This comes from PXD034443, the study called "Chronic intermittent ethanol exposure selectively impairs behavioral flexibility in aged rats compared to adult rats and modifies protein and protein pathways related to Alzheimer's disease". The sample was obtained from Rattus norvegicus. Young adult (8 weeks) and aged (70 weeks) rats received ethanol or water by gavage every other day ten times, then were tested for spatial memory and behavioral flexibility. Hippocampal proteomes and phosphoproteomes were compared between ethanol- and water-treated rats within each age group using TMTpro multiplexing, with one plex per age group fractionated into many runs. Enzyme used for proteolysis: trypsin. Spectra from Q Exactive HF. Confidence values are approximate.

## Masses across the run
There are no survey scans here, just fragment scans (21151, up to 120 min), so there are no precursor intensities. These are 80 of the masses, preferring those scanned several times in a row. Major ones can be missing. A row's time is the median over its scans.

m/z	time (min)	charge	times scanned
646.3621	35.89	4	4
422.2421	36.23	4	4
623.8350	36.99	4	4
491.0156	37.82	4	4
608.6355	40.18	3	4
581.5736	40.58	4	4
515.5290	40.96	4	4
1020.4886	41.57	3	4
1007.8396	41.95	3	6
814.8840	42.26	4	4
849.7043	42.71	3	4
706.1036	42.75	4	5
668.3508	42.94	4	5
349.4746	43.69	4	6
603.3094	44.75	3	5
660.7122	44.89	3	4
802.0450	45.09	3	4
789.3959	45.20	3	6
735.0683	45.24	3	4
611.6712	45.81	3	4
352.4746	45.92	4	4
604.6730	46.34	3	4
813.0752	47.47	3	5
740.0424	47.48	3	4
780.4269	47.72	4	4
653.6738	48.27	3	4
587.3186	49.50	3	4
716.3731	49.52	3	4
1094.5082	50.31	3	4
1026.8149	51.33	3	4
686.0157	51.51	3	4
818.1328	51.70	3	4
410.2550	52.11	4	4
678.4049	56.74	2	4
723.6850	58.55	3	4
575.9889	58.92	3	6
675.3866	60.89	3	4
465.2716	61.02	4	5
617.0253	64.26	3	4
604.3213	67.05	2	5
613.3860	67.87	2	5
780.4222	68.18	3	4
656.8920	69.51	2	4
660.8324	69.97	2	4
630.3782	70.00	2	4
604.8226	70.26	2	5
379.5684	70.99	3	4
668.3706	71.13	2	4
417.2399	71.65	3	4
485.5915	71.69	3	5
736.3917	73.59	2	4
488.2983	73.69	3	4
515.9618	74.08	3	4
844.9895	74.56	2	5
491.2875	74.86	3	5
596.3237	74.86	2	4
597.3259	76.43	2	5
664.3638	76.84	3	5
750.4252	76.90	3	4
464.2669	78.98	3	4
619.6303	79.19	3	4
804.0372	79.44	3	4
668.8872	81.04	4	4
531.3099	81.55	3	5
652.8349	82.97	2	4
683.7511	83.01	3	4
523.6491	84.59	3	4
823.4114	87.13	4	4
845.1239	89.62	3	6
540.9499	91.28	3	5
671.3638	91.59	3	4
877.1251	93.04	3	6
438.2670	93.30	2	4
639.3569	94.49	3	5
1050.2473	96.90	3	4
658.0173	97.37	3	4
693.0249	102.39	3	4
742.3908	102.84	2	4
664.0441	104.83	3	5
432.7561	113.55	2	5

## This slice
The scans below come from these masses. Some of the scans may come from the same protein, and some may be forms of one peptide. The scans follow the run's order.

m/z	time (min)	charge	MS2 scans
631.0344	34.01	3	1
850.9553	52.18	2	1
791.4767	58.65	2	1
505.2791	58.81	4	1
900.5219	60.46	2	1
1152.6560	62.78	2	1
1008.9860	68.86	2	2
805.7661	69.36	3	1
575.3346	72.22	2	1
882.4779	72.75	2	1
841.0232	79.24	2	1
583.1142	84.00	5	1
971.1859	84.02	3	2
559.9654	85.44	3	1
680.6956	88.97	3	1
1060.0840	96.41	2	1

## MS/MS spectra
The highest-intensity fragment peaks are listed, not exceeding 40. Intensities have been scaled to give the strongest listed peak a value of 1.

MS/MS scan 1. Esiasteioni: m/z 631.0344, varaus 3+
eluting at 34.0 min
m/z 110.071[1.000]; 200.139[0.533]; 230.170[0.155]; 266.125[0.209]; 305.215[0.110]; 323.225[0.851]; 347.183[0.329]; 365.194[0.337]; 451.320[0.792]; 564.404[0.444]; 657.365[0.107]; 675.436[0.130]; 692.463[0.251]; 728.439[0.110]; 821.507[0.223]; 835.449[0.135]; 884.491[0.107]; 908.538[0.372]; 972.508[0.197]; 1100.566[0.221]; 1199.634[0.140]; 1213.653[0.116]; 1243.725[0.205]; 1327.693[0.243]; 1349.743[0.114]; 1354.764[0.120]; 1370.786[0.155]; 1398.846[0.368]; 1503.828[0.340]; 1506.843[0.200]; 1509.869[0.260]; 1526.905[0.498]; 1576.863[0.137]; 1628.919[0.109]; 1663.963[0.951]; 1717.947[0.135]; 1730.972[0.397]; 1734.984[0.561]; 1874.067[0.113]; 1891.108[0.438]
Peak assignments: y1 +K[TMTpro] 451.320; y2 +I 564.404; y3 +Q 692.463; y4 +E 821.507; y5 +S 908.538; b5 884.491; b8 +VSE 1199.634; b9 +Q 1327.693; y3-NH3 675.436; Imm-H 110.071; intact tag 305.215
Best match: [TMTpro]-NIHQSVSEQIK[TMTpro]
Confidence: confident
From: Calcium/calmodulin-dependent protein kinase type 1 (Camk1, Q63450)

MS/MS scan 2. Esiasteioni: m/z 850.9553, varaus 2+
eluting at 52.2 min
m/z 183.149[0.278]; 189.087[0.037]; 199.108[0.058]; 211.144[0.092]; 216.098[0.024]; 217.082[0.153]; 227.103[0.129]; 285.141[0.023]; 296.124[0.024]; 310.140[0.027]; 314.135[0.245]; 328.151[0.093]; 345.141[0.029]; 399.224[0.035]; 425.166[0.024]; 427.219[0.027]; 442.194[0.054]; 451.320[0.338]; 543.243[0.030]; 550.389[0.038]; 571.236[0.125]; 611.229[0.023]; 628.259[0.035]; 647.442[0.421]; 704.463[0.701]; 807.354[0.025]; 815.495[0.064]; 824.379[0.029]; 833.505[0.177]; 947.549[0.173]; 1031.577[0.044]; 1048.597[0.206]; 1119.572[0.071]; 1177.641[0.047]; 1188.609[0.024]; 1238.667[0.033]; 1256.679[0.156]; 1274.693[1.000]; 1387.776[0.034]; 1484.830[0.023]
Peak assignments: y1 +K[TMTpro] 451.320; y2 +V 550.389; y3 +P 647.442; y4 +G 704.463; y5 +E 833.505; y6 +N 947.549; y7 +T 1048.597; y8 +E 1177.641; y9 +P 1274.693; y10 +I 1387.776; y11 +P 1484.830; b2 +SE 217.082; b3 +P 314.135; b4 +I 427.219; y5-H2O 815.495; y7-NH3 1031.577; y9-H2O 1256.679; b3-H2O 296.124; a2 189.087; a4 399.224; int(PI-CO) 183.149; int(EP-CO) 199.108; int(PI) 211.144; int(TN) 216.098; int(EP) 227.103; int(PET-H2O) 310.140; int(PET) 328.151; int(ETN) 345.141; int(PETN) 442.194; int(PETNE) 571.236; int(PETNEG) 628.259
Best match: SEPIPETNEGPVK[TMTpro]
Confidence: confident
From: Protein disulfide-isomerase A3 (Pdia3, P11598)

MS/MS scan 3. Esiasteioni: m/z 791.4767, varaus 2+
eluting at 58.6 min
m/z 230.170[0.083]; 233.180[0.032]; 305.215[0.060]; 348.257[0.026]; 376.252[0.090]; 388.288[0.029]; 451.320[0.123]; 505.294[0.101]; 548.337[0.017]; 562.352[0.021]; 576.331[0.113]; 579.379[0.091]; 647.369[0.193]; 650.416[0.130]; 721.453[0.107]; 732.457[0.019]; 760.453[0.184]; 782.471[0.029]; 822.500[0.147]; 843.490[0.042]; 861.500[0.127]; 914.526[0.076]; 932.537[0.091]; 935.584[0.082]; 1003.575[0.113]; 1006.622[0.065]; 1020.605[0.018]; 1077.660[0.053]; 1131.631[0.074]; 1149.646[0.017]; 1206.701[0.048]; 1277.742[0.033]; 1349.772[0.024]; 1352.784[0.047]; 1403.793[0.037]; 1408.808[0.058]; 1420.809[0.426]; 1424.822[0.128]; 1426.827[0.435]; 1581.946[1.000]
Peak assignments: y1 +K[TMTpro] 451.320; y2 +Q 579.379; y3 +A 650.416; y4 +A 721.453; y5 +T 822.500; y6 +L 935.584; y7 +A 1006.622; y8 +A 1077.660; y9 +E 1206.701; b1 +[TMTpro]-A 376.252; b2 +E 505.294; b3 +A 576.331; b4 +A 647.369; b5 +L 760.453; b6 +T 861.500; b7 +A 932.537; b8 +A 1003.575; b9 +Q 1131.631; y2-NH3 562.352; b6-H2O 843.490; b7-H2O 914.526; a1 348.257; a3 548.337; a5 732.457; p-H2O 2+ 782.471; p 1581.946; intact tag 305.215
Best match: [TMTpro]-AEAALTAAQK[TMTpro]
Confidence: confident
From: Junctophilin (Jph3, D3ZWH2)

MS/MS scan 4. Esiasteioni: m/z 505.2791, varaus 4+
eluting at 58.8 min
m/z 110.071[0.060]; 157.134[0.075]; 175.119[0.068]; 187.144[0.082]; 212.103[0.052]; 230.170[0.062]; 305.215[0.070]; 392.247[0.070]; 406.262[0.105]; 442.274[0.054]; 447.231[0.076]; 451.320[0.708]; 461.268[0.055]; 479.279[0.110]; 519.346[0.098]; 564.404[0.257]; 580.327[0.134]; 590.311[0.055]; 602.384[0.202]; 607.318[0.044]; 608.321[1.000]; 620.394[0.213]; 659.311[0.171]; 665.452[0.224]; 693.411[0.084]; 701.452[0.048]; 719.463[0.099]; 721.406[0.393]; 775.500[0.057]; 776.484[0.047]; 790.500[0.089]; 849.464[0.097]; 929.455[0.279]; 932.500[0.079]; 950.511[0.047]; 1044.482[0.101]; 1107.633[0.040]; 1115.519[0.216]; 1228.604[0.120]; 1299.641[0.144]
Peak assignments: y1 +R 175.119; y4 +NTG 447.231; y6 +PD 659.311; y9 +GGR 929.455; y10 +D 1044.482; y11 +A 1115.519; y12 +L 1228.604; y13 +A 1299.641; b1 +[TMTpro]-T 406.262; b2 +I 519.346; b3 +T 620.394; b4 +V 719.463; b5 +A 790.500; b3-H2O 602.384; b4-H2O 701.452; intact tag 305.215
Best match: [TMTpro]-TITVALADGGRPDNTGR
Confidence: confident
From: Alanine--tRNA ligase, cytoplasmic (Aars1, P50475)

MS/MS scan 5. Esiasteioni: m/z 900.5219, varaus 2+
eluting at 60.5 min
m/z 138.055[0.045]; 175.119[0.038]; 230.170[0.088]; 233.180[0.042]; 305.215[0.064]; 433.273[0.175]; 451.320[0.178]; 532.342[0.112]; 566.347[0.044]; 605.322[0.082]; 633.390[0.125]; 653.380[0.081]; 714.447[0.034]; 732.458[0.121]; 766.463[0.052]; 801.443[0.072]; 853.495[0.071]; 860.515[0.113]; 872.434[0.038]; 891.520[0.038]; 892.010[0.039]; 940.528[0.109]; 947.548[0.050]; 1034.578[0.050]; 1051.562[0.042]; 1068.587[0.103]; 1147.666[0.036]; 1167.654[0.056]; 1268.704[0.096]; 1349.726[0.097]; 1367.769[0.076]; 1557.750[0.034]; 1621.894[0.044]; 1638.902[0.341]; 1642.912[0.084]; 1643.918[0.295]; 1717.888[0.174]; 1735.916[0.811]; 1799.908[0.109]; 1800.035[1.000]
Peak assignments: y1 +K[TMTpro] 451.320; y2 +D 566.347; y3 +S 653.380; y4 +L 766.463; y5 +S 853.495; y6 +S 940.528; y7 +Q 1068.587; y8 +V 1167.654; y9 +T 1268.704; y10 +V 1367.769; b1 +[TMTpro]-Q 433.273; b2 +V 532.342; b3 +T 633.390; b4 +V 732.458; b5 +Q 860.515; b6 +S 947.548; b7 +S 1034.578; b8 +L 1147.666; b10 +SD 1349.726; y7-NH3 1051.562; b4-H2O 714.447; p-H2O 2+ 891.520; p-NH3 2+ 892.010; p 1800.035; intact tag 305.215
Best match: [TMTpro]-QVTVQSSLSDK[TMTpro]
Confidence: confident
From: Solute carrier family 35 member B4 (Slc35b4, A6IEL0)

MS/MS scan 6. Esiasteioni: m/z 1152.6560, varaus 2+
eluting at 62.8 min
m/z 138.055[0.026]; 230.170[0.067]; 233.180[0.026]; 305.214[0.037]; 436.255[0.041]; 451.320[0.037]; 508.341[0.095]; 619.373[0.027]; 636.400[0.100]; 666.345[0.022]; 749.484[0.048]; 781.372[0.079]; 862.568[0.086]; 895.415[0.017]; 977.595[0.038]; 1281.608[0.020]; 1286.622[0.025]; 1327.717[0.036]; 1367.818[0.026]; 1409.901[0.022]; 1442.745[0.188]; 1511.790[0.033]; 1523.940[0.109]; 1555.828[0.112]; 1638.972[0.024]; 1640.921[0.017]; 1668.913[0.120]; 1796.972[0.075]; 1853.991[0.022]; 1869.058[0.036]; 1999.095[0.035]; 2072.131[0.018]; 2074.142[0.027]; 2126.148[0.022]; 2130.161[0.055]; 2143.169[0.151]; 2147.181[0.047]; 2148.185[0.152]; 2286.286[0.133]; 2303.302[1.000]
Peak assignments: y1 +K[TMTpro] 451.320; y2 +G 508.341; y3 +Q 636.400; y4 +I 749.484; y5 +L 862.568; y6 +D 977.595; y7 +K[TMTpro] 1409.901; y8 +N 1523.940; y9 +D 1638.972; y11 +TE 1869.058; b1 +[TMTpro]-M 436.255; b3 +TE 666.345; b4 +D 781.372; b5 +N 895.415; b6 +K[TMTpro] 1327.717; b7 +D 1442.745; b8 +L 1555.828; b9 +I 1668.913; b10 +Q 1796.972; b11 +G 1853.991; y3-NH3 619.373; a9 1640.921; intact tag 305.214
Best match: [TMTpro]-MTEDNK[TMTpro]DLIQGK[TMTpro]
Confidence: confident
From: Protein disulfide-isomerase A3 (Pdia3, P11598)

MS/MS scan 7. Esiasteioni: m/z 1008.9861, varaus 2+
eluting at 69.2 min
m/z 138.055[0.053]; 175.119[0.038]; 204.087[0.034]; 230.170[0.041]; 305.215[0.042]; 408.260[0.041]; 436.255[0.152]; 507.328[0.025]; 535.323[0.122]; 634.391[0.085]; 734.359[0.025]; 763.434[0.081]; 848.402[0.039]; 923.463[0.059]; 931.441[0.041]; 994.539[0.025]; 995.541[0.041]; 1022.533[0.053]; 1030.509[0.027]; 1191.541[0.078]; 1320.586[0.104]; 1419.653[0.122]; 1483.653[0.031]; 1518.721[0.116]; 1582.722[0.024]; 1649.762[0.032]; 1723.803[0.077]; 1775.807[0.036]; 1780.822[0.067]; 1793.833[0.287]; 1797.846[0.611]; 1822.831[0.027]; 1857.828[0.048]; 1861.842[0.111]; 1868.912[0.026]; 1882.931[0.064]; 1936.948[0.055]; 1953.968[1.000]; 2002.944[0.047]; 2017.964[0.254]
Peak assignments: y1 +R 175.119; y6 734.359; y7 +N 848.402; b1 +[TMTpro]-M 436.255; b2 +V 535.323; b3 +V 634.391; b4 +E 763.434; b5 +C[Carbamidomethyl] 923.463; b6 +V 1022.533; y8-CH4SO 931.441; y9-CH4SO 1030.509; b12-H2O 1723.803; a1 408.260; a2 507.328; a6 994.539; intact tag 305.215
Best match: [TMTpro]-MVVEC[Carbamidomethyl]VM[Oxidation]NNAIC[Carbamidomethyl]TR
Confidence: confident
From: Fatty acid-binding protein 5 (Fabp5, P55053)

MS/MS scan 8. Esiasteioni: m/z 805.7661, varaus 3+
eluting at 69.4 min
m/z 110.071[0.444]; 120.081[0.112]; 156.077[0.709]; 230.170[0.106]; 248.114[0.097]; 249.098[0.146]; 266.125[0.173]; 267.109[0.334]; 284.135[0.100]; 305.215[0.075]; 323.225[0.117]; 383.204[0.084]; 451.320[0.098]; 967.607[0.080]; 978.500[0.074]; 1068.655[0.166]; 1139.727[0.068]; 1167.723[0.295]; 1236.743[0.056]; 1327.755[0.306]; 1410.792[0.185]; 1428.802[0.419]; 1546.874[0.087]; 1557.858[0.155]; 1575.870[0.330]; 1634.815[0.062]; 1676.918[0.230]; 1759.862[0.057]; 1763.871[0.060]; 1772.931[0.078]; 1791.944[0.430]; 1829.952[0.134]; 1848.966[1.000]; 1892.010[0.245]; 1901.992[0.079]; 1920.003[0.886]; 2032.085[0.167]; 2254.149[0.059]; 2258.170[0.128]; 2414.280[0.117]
Peak assignments: y1 +H 156.077; y2 +Q 284.135; y3 +V 383.204; b3 +[TMTpro]-K[TMTpro]TE 967.607; b4 +T 1068.655; b5 +V 1167.723; b6 +C[Carbamidomethyl] 1327.755; b7 +T 1428.802; b8 +F 1575.870; b9 +T 1676.918; b10 +D 1791.944; b11 +G 1848.966; b12 +A 1920.003; y2-H2O 266.125; y2-NH3 267.109; b7-H2O 1410.792; b8-H2O 1557.858; b12-H2O 1901.992; a5 1139.727; a12 1892.010; Imm-H 110.071; Imm-F 120.081; intact tag 305.215
Best match: [TMTpro]-K[TMTpro]TETVC[Carbamidomethyl]TFTDGALVQH
Confidence: confident
From: Fatty acid-binding protein 5 (Fabp5, P55053)

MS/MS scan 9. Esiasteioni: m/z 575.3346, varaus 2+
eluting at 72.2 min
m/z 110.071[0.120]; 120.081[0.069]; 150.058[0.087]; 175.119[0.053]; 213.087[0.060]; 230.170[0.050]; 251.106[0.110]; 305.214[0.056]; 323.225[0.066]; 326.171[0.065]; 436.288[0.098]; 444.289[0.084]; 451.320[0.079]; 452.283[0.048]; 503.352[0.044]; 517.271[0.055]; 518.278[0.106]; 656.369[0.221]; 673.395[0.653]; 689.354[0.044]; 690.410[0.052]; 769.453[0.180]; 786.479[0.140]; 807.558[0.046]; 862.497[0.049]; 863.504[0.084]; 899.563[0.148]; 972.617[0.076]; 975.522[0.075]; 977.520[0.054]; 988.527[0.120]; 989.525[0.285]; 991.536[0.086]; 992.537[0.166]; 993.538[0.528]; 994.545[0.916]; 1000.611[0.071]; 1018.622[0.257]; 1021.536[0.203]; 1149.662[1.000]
Peak assignments: y1 +M 150.058; y2 +T 251.106; y6 689.354; b3 +[TMTpro]-RPD 673.395; b4 +L 786.479; b5 +L 899.563; b6 +T 1000.611; b3-NH3 656.369; b4-NH3 769.453; a6 972.617; p 1149.662; int(PDL) 326.171; intact tag 305.214
Best match: [TMTpro]-RPDLLTM
Confidence: confident
From: Astrocytic phosphoprotein PEA-15 (Pea15, Q5U318)

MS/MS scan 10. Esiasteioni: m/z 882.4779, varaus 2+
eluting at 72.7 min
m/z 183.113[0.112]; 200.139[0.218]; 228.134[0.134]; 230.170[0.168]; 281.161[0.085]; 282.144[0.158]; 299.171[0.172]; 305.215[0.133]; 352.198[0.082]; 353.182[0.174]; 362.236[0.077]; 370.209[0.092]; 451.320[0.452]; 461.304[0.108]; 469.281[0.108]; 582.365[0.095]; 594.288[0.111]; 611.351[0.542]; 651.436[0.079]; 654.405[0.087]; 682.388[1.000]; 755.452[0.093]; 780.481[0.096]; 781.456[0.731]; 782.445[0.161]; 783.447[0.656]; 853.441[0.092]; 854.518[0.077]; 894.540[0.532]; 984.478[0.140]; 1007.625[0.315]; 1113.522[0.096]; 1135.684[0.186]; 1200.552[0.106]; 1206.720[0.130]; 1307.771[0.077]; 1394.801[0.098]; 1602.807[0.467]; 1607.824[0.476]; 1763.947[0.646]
Peak assignments: y1 +K[TMTpro] 451.320; y3 +SI 651.436; y4 +E 780.481; b1 +[TMTpro]-G 362.236; b2 +V 461.304; b6 984.478; b7 +E 1113.522; b8 +S 1200.552; p 1763.947; intact tag 305.215
Best match: [TMTpro]-GVFC[Carbamidomethyl]TDESIK[TMTpro]
Confidence: probable
From: Phospholipid phosphatase 1 (Plpp1, O08564)

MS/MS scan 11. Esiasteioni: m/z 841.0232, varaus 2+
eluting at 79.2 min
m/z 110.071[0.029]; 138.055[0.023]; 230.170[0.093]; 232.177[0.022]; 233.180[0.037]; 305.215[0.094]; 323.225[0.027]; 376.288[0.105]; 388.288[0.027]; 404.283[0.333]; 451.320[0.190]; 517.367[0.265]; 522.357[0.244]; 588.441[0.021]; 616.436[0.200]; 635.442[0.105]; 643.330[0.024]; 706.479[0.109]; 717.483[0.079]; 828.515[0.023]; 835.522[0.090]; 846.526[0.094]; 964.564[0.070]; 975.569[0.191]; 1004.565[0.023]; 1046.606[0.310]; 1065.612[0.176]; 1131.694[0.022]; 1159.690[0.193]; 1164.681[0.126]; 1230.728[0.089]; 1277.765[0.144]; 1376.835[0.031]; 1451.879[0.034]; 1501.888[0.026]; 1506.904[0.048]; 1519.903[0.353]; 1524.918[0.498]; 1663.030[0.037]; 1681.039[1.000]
Peak assignments: y1 +K[TMTpro] 451.320; y2 +A 522.357; y3 +I 635.442; y4 +A 706.479; y5 +E 835.522; y6 +E 964.564; y7 +T 1065.612; y8 +V 1164.681; y9 +I 1277.765; b1 +[TMTpro]-V 404.283; b2 +I 517.367; b3 +V 616.436; b4 +T 717.483; b5 +E 846.526; b6 +E 975.569; b7 +A 1046.606; b8 +I 1159.690; b9 +A 1230.728; b5-H2O 828.515; a1 376.288; a3 588.441; a8 1131.694; p 1681.039; intact tag 305.215
Best match: [TMTpro]-VIVTEEAIAK[TMTpro]
Confidence: confident
From: Alanine--tRNA ligase, cytoplasmic (Aars1, P50475)

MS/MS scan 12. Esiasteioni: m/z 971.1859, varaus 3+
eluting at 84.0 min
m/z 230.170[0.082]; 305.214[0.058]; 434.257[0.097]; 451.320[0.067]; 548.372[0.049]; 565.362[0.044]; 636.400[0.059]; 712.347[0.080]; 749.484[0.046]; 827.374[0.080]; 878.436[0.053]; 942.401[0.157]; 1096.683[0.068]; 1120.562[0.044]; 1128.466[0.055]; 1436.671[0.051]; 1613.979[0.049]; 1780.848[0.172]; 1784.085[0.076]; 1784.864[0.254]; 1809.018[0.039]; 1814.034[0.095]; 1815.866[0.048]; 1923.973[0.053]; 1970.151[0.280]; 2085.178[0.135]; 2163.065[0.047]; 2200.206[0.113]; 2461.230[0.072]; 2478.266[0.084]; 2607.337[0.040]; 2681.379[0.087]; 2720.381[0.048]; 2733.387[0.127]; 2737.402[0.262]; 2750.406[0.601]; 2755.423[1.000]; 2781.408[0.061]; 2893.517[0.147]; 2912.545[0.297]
Peak assignments: y1 +K[TMTpro] 451.320; y2 +N 565.362; y3 +A 636.400; y4 +L 749.484; y7 +PLH 1096.683; y11 1613.979; y13 +GI 1784.085; y15 +GE 1970.151; y16 +N[Deamidated] 2085.178; y17 +D 2200.206; b1 +[TMTpro]-E 434.257; b3 +YD 712.347; b4 +D 827.374; b5 +N[Deamidated] 942.401; b7 +GE 1128.466; b13 1815.866; b16 +PLH 2163.065; b19 +LAN 2461.230; intact tag 305.214
Best match: [TMTpro]-EYDDN[Deamidated]GEGITIFRPLHLANK[TMTpro]
Confidence: confident
From: Protein disulfide-isomerase A3 (Pdia3, P11598)

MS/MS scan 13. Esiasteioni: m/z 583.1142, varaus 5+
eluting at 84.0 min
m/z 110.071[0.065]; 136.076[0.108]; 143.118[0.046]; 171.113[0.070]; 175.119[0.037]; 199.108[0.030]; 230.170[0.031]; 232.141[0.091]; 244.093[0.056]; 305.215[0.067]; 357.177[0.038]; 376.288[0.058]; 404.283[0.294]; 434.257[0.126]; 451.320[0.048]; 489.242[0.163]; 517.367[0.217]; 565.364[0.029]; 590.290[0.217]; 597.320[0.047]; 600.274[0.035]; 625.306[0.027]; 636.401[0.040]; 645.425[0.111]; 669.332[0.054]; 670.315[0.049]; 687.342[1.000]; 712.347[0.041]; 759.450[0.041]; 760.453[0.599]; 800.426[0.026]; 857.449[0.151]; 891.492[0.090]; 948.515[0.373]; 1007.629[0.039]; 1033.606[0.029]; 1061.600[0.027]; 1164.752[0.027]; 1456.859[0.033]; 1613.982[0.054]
The same neutral mass as scan 12, at another charge and at about the same time. Shared peaks include scan 12's b1, b3, y1, y2, y3 and y11.
Peak assignments: y1 +K[TMTpro] 451.320; y2 +N 565.364; y3 +A 636.401; y11 1613.982; b1 +[TMTpro]-E 434.257; b2 +Y 597.320; b3 +D 712.347; Imm-H 110.071; Imm-Y 136.076; intact tag 305.215
Best match: [TMTpro]-EYDDN[Deamidated]GEGITIFRPLHLANK[TMTpro]
Confidence: likely
From: Protein disulfide-isomerase A3 (Pdia3, P11598), if the peptide is right

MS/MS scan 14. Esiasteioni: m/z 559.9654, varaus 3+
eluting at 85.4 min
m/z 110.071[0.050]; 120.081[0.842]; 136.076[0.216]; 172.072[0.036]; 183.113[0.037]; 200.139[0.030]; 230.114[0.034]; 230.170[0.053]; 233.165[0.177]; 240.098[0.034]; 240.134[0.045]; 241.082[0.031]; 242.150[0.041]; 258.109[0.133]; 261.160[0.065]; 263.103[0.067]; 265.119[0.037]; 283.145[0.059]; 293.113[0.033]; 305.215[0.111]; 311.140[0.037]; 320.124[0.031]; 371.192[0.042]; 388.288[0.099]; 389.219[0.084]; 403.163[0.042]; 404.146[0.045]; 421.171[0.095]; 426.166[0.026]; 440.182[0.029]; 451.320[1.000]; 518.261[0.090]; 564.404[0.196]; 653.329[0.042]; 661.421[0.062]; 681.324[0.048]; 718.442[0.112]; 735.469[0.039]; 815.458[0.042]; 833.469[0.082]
Peak assignments: y1 +K[TMTpro] 451.320; y2 +L 564.404; y4 +GN 735.469; b2 +FL 261.160; b3 +Q 389.219; b4 +E 518.261; b5 +Y 681.324; y3-NH3 661.421; y4-NH3 718.442; y5-NH3 833.469; a2 233.165; a5 653.329; int(GN) 172.072; int(QE-CO) 230.114; int(QE-H2O) 240.098; int(LQ) 242.150; int(QE) 258.109; int(FD) 263.103; int(EY-CO) 265.119; int(YF-CO) 283.145; int(EY) 293.113; int(YF) 311.140; int(FDG) 320.124; int(LQE) 371.192; int(QEY-H2O) 403.163; int(QEY) 421.171; int(YFD) 426.166; int(EYF) 440.182; Imm-F 120.081; Imm-Y 136.076; intact tag 305.215
Best match: FLQEYFDGNLK[TMTpro]
Confidence: confident
From: Protein disulfide-isomerase A3 (Pdia3, P11598)

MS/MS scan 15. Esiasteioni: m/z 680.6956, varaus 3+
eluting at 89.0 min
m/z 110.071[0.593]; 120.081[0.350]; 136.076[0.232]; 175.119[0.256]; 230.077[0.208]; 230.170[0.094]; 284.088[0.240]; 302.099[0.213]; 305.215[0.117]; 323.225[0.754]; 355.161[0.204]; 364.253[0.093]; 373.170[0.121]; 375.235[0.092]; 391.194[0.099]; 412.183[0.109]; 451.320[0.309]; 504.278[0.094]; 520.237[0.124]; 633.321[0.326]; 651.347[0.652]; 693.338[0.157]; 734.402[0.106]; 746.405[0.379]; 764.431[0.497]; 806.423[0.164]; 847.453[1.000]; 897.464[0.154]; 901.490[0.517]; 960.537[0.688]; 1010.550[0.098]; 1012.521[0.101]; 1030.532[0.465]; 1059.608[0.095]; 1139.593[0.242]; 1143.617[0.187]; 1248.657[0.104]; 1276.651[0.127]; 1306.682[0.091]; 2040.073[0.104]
Peak assignments: y1 +R 175.119; y3 +IS 375.235; y4 +E 504.278; y5 +F 651.347; y6 +I 764.431; y7 +H 901.490; y8 +E 1030.532; y9 +I 1143.617; y10 +Y 1306.682; b4 734.402; b5 +Y 897.464; b6 +I 1010.550; b7 +E 1139.593; b8 +H 1276.651; y8-H2O 1012.521; a8 1248.657; p 2040.073; Imm-H 110.071; Imm-F 120.081; Imm-Y 136.076; intact tag 305.215
Best match: [TMTpro]-DNLSYIEHIFEISR
Confidence: confident
From: Astrocytic phosphoprotein PEA-15 (Pea15, Q5U318)

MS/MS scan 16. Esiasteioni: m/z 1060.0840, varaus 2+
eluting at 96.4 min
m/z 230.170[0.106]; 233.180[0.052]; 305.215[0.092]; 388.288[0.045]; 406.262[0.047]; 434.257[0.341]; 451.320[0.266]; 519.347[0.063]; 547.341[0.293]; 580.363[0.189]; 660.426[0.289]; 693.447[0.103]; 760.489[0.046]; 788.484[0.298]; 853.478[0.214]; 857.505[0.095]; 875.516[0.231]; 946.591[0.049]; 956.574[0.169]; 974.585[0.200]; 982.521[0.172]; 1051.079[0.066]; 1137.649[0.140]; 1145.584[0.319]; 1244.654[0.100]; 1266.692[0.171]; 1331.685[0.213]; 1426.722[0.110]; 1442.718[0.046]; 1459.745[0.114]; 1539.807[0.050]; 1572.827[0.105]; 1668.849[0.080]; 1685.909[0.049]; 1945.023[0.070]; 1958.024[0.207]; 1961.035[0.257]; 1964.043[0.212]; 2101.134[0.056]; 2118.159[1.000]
Peak assignments: y1 +K[TMTpro] 451.320; y2 +E 580.363; y3 +I 693.447; y4 +C[Carbamidomethyl] 853.478; y5 +E 982.521; y6 +Y 1145.584; y7 +V 1244.654; y8 +S 1331.685; y9 +Q 1459.745; y10 +L 1572.827; y11 +I 1685.909; b1 +[TMTpro]-E 434.257; b2 +I 547.341; b3 +L 660.426; b4 +Q 788.484; b5 +S 875.516; b6 +V 974.585; b7 +Y 1137.649; b8 +E 1266.692; b9 +C[Carbamidomethyl] 1426.722; b10 +I 1539.807; b11 +E 1668.849; y9-NH3 1442.718; b5-H2O 857.505; b6-H2O 956.574; a1 406.262; a2 519.347; a4 760.489; a6 946.591; p-H2O 2+ 1051.079; intact tag 305.215
Best match: [TMTpro]-EILQSVYEC[Carbamidomethyl]IEK[TMTpro]
Confidence: confident
From: Glycerol kinase (Gk, Q63060)

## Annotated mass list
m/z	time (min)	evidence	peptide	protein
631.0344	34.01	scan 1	[TMTpro]-NIHQSVSEQIK[TMTpro]	Camk1
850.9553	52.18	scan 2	SEPIPETNEGPVK[TMTpro]	Pdia3
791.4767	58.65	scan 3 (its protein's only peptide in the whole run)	[TMTpro]-AEAALTAAQK[TMTpro]	Jph3 (rests on one peptide)
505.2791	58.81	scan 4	[TMTpro]-TITVALADGGRPDNTGR	Aars1
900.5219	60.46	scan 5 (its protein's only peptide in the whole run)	[TMTpro]-QVTVQSSLSDK[TMTpro]	Slc35b4 (rests on one peptide)
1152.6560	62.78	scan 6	[TMTpro]-MTEDNK[TMTpro]DLIQGK[TMTpro]	Pdia3
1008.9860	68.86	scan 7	[TMTpro]-MVVEC[Carbamidomethyl]VM[Oxidation]NNAIC[Carbamidomethyl]TR	Fabp5
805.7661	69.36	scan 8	[TMTpro]-K[TMTpro]TETVC[Carbamidomethyl]TFTDGALVQH	Fabp5
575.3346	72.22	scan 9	[TMTpro]-RPDLLTM	Pea15
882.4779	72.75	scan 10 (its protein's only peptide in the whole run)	[TMTpro]-GVFC[Carbamidomethyl]TDESIK[TMTpro]	Plpp1 (rests on one peptide)
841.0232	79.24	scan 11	[TMTpro]-VIVTEEAIAK[TMTpro]	Aars1
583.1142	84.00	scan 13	[TMTpro]-EYDDN[Deamidated]GEGITIFRPLHLANK[TMTpro] (uncertain)	Pdia3, if the peptide is right
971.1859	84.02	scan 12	[TMTpro]-EYDDN[Deamidated]GEGITIFRPLHLANK[TMTpro]	Pdia3
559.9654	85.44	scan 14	FLQEYFDGNLK[TMTpro]	Pdia3
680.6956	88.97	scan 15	[TMTpro]-DNLSYIEHIFEISR	Pea15
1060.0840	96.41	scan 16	[TMTpro]-EILQSVYEC[Carbamidomethyl]IEK[TMTpro]	Gk

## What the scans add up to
- Scans 2, 6, 12 and 14: 4 peptides of Protein disulfide-isomerase A3 (Pdia3, P11598). These scans cover residues 195-214, 247-258, 352-362 and 367-379 of its 505 residues. Scan 13 may belong here too.
- Scans 4 and 11: 2 peptides of Alanine--tRNA ligase, cytoplasmic (Aars1, P50475). These scans cover residues 304-320 and 738-747 of its 968 residues.
- Scans 7 and 8: 2 peptides of Fatty acid-binding protein 5 (Fabp5, P55053). These scans cover residues 82-97 and 116-129 of its 135 residues.
- Scans 9 and 15: 2 peptides of Astrocytic phosphoprotein PEA-15 (Pea15, Q5U318). These scans cover residues 58-78 of its 130 residues.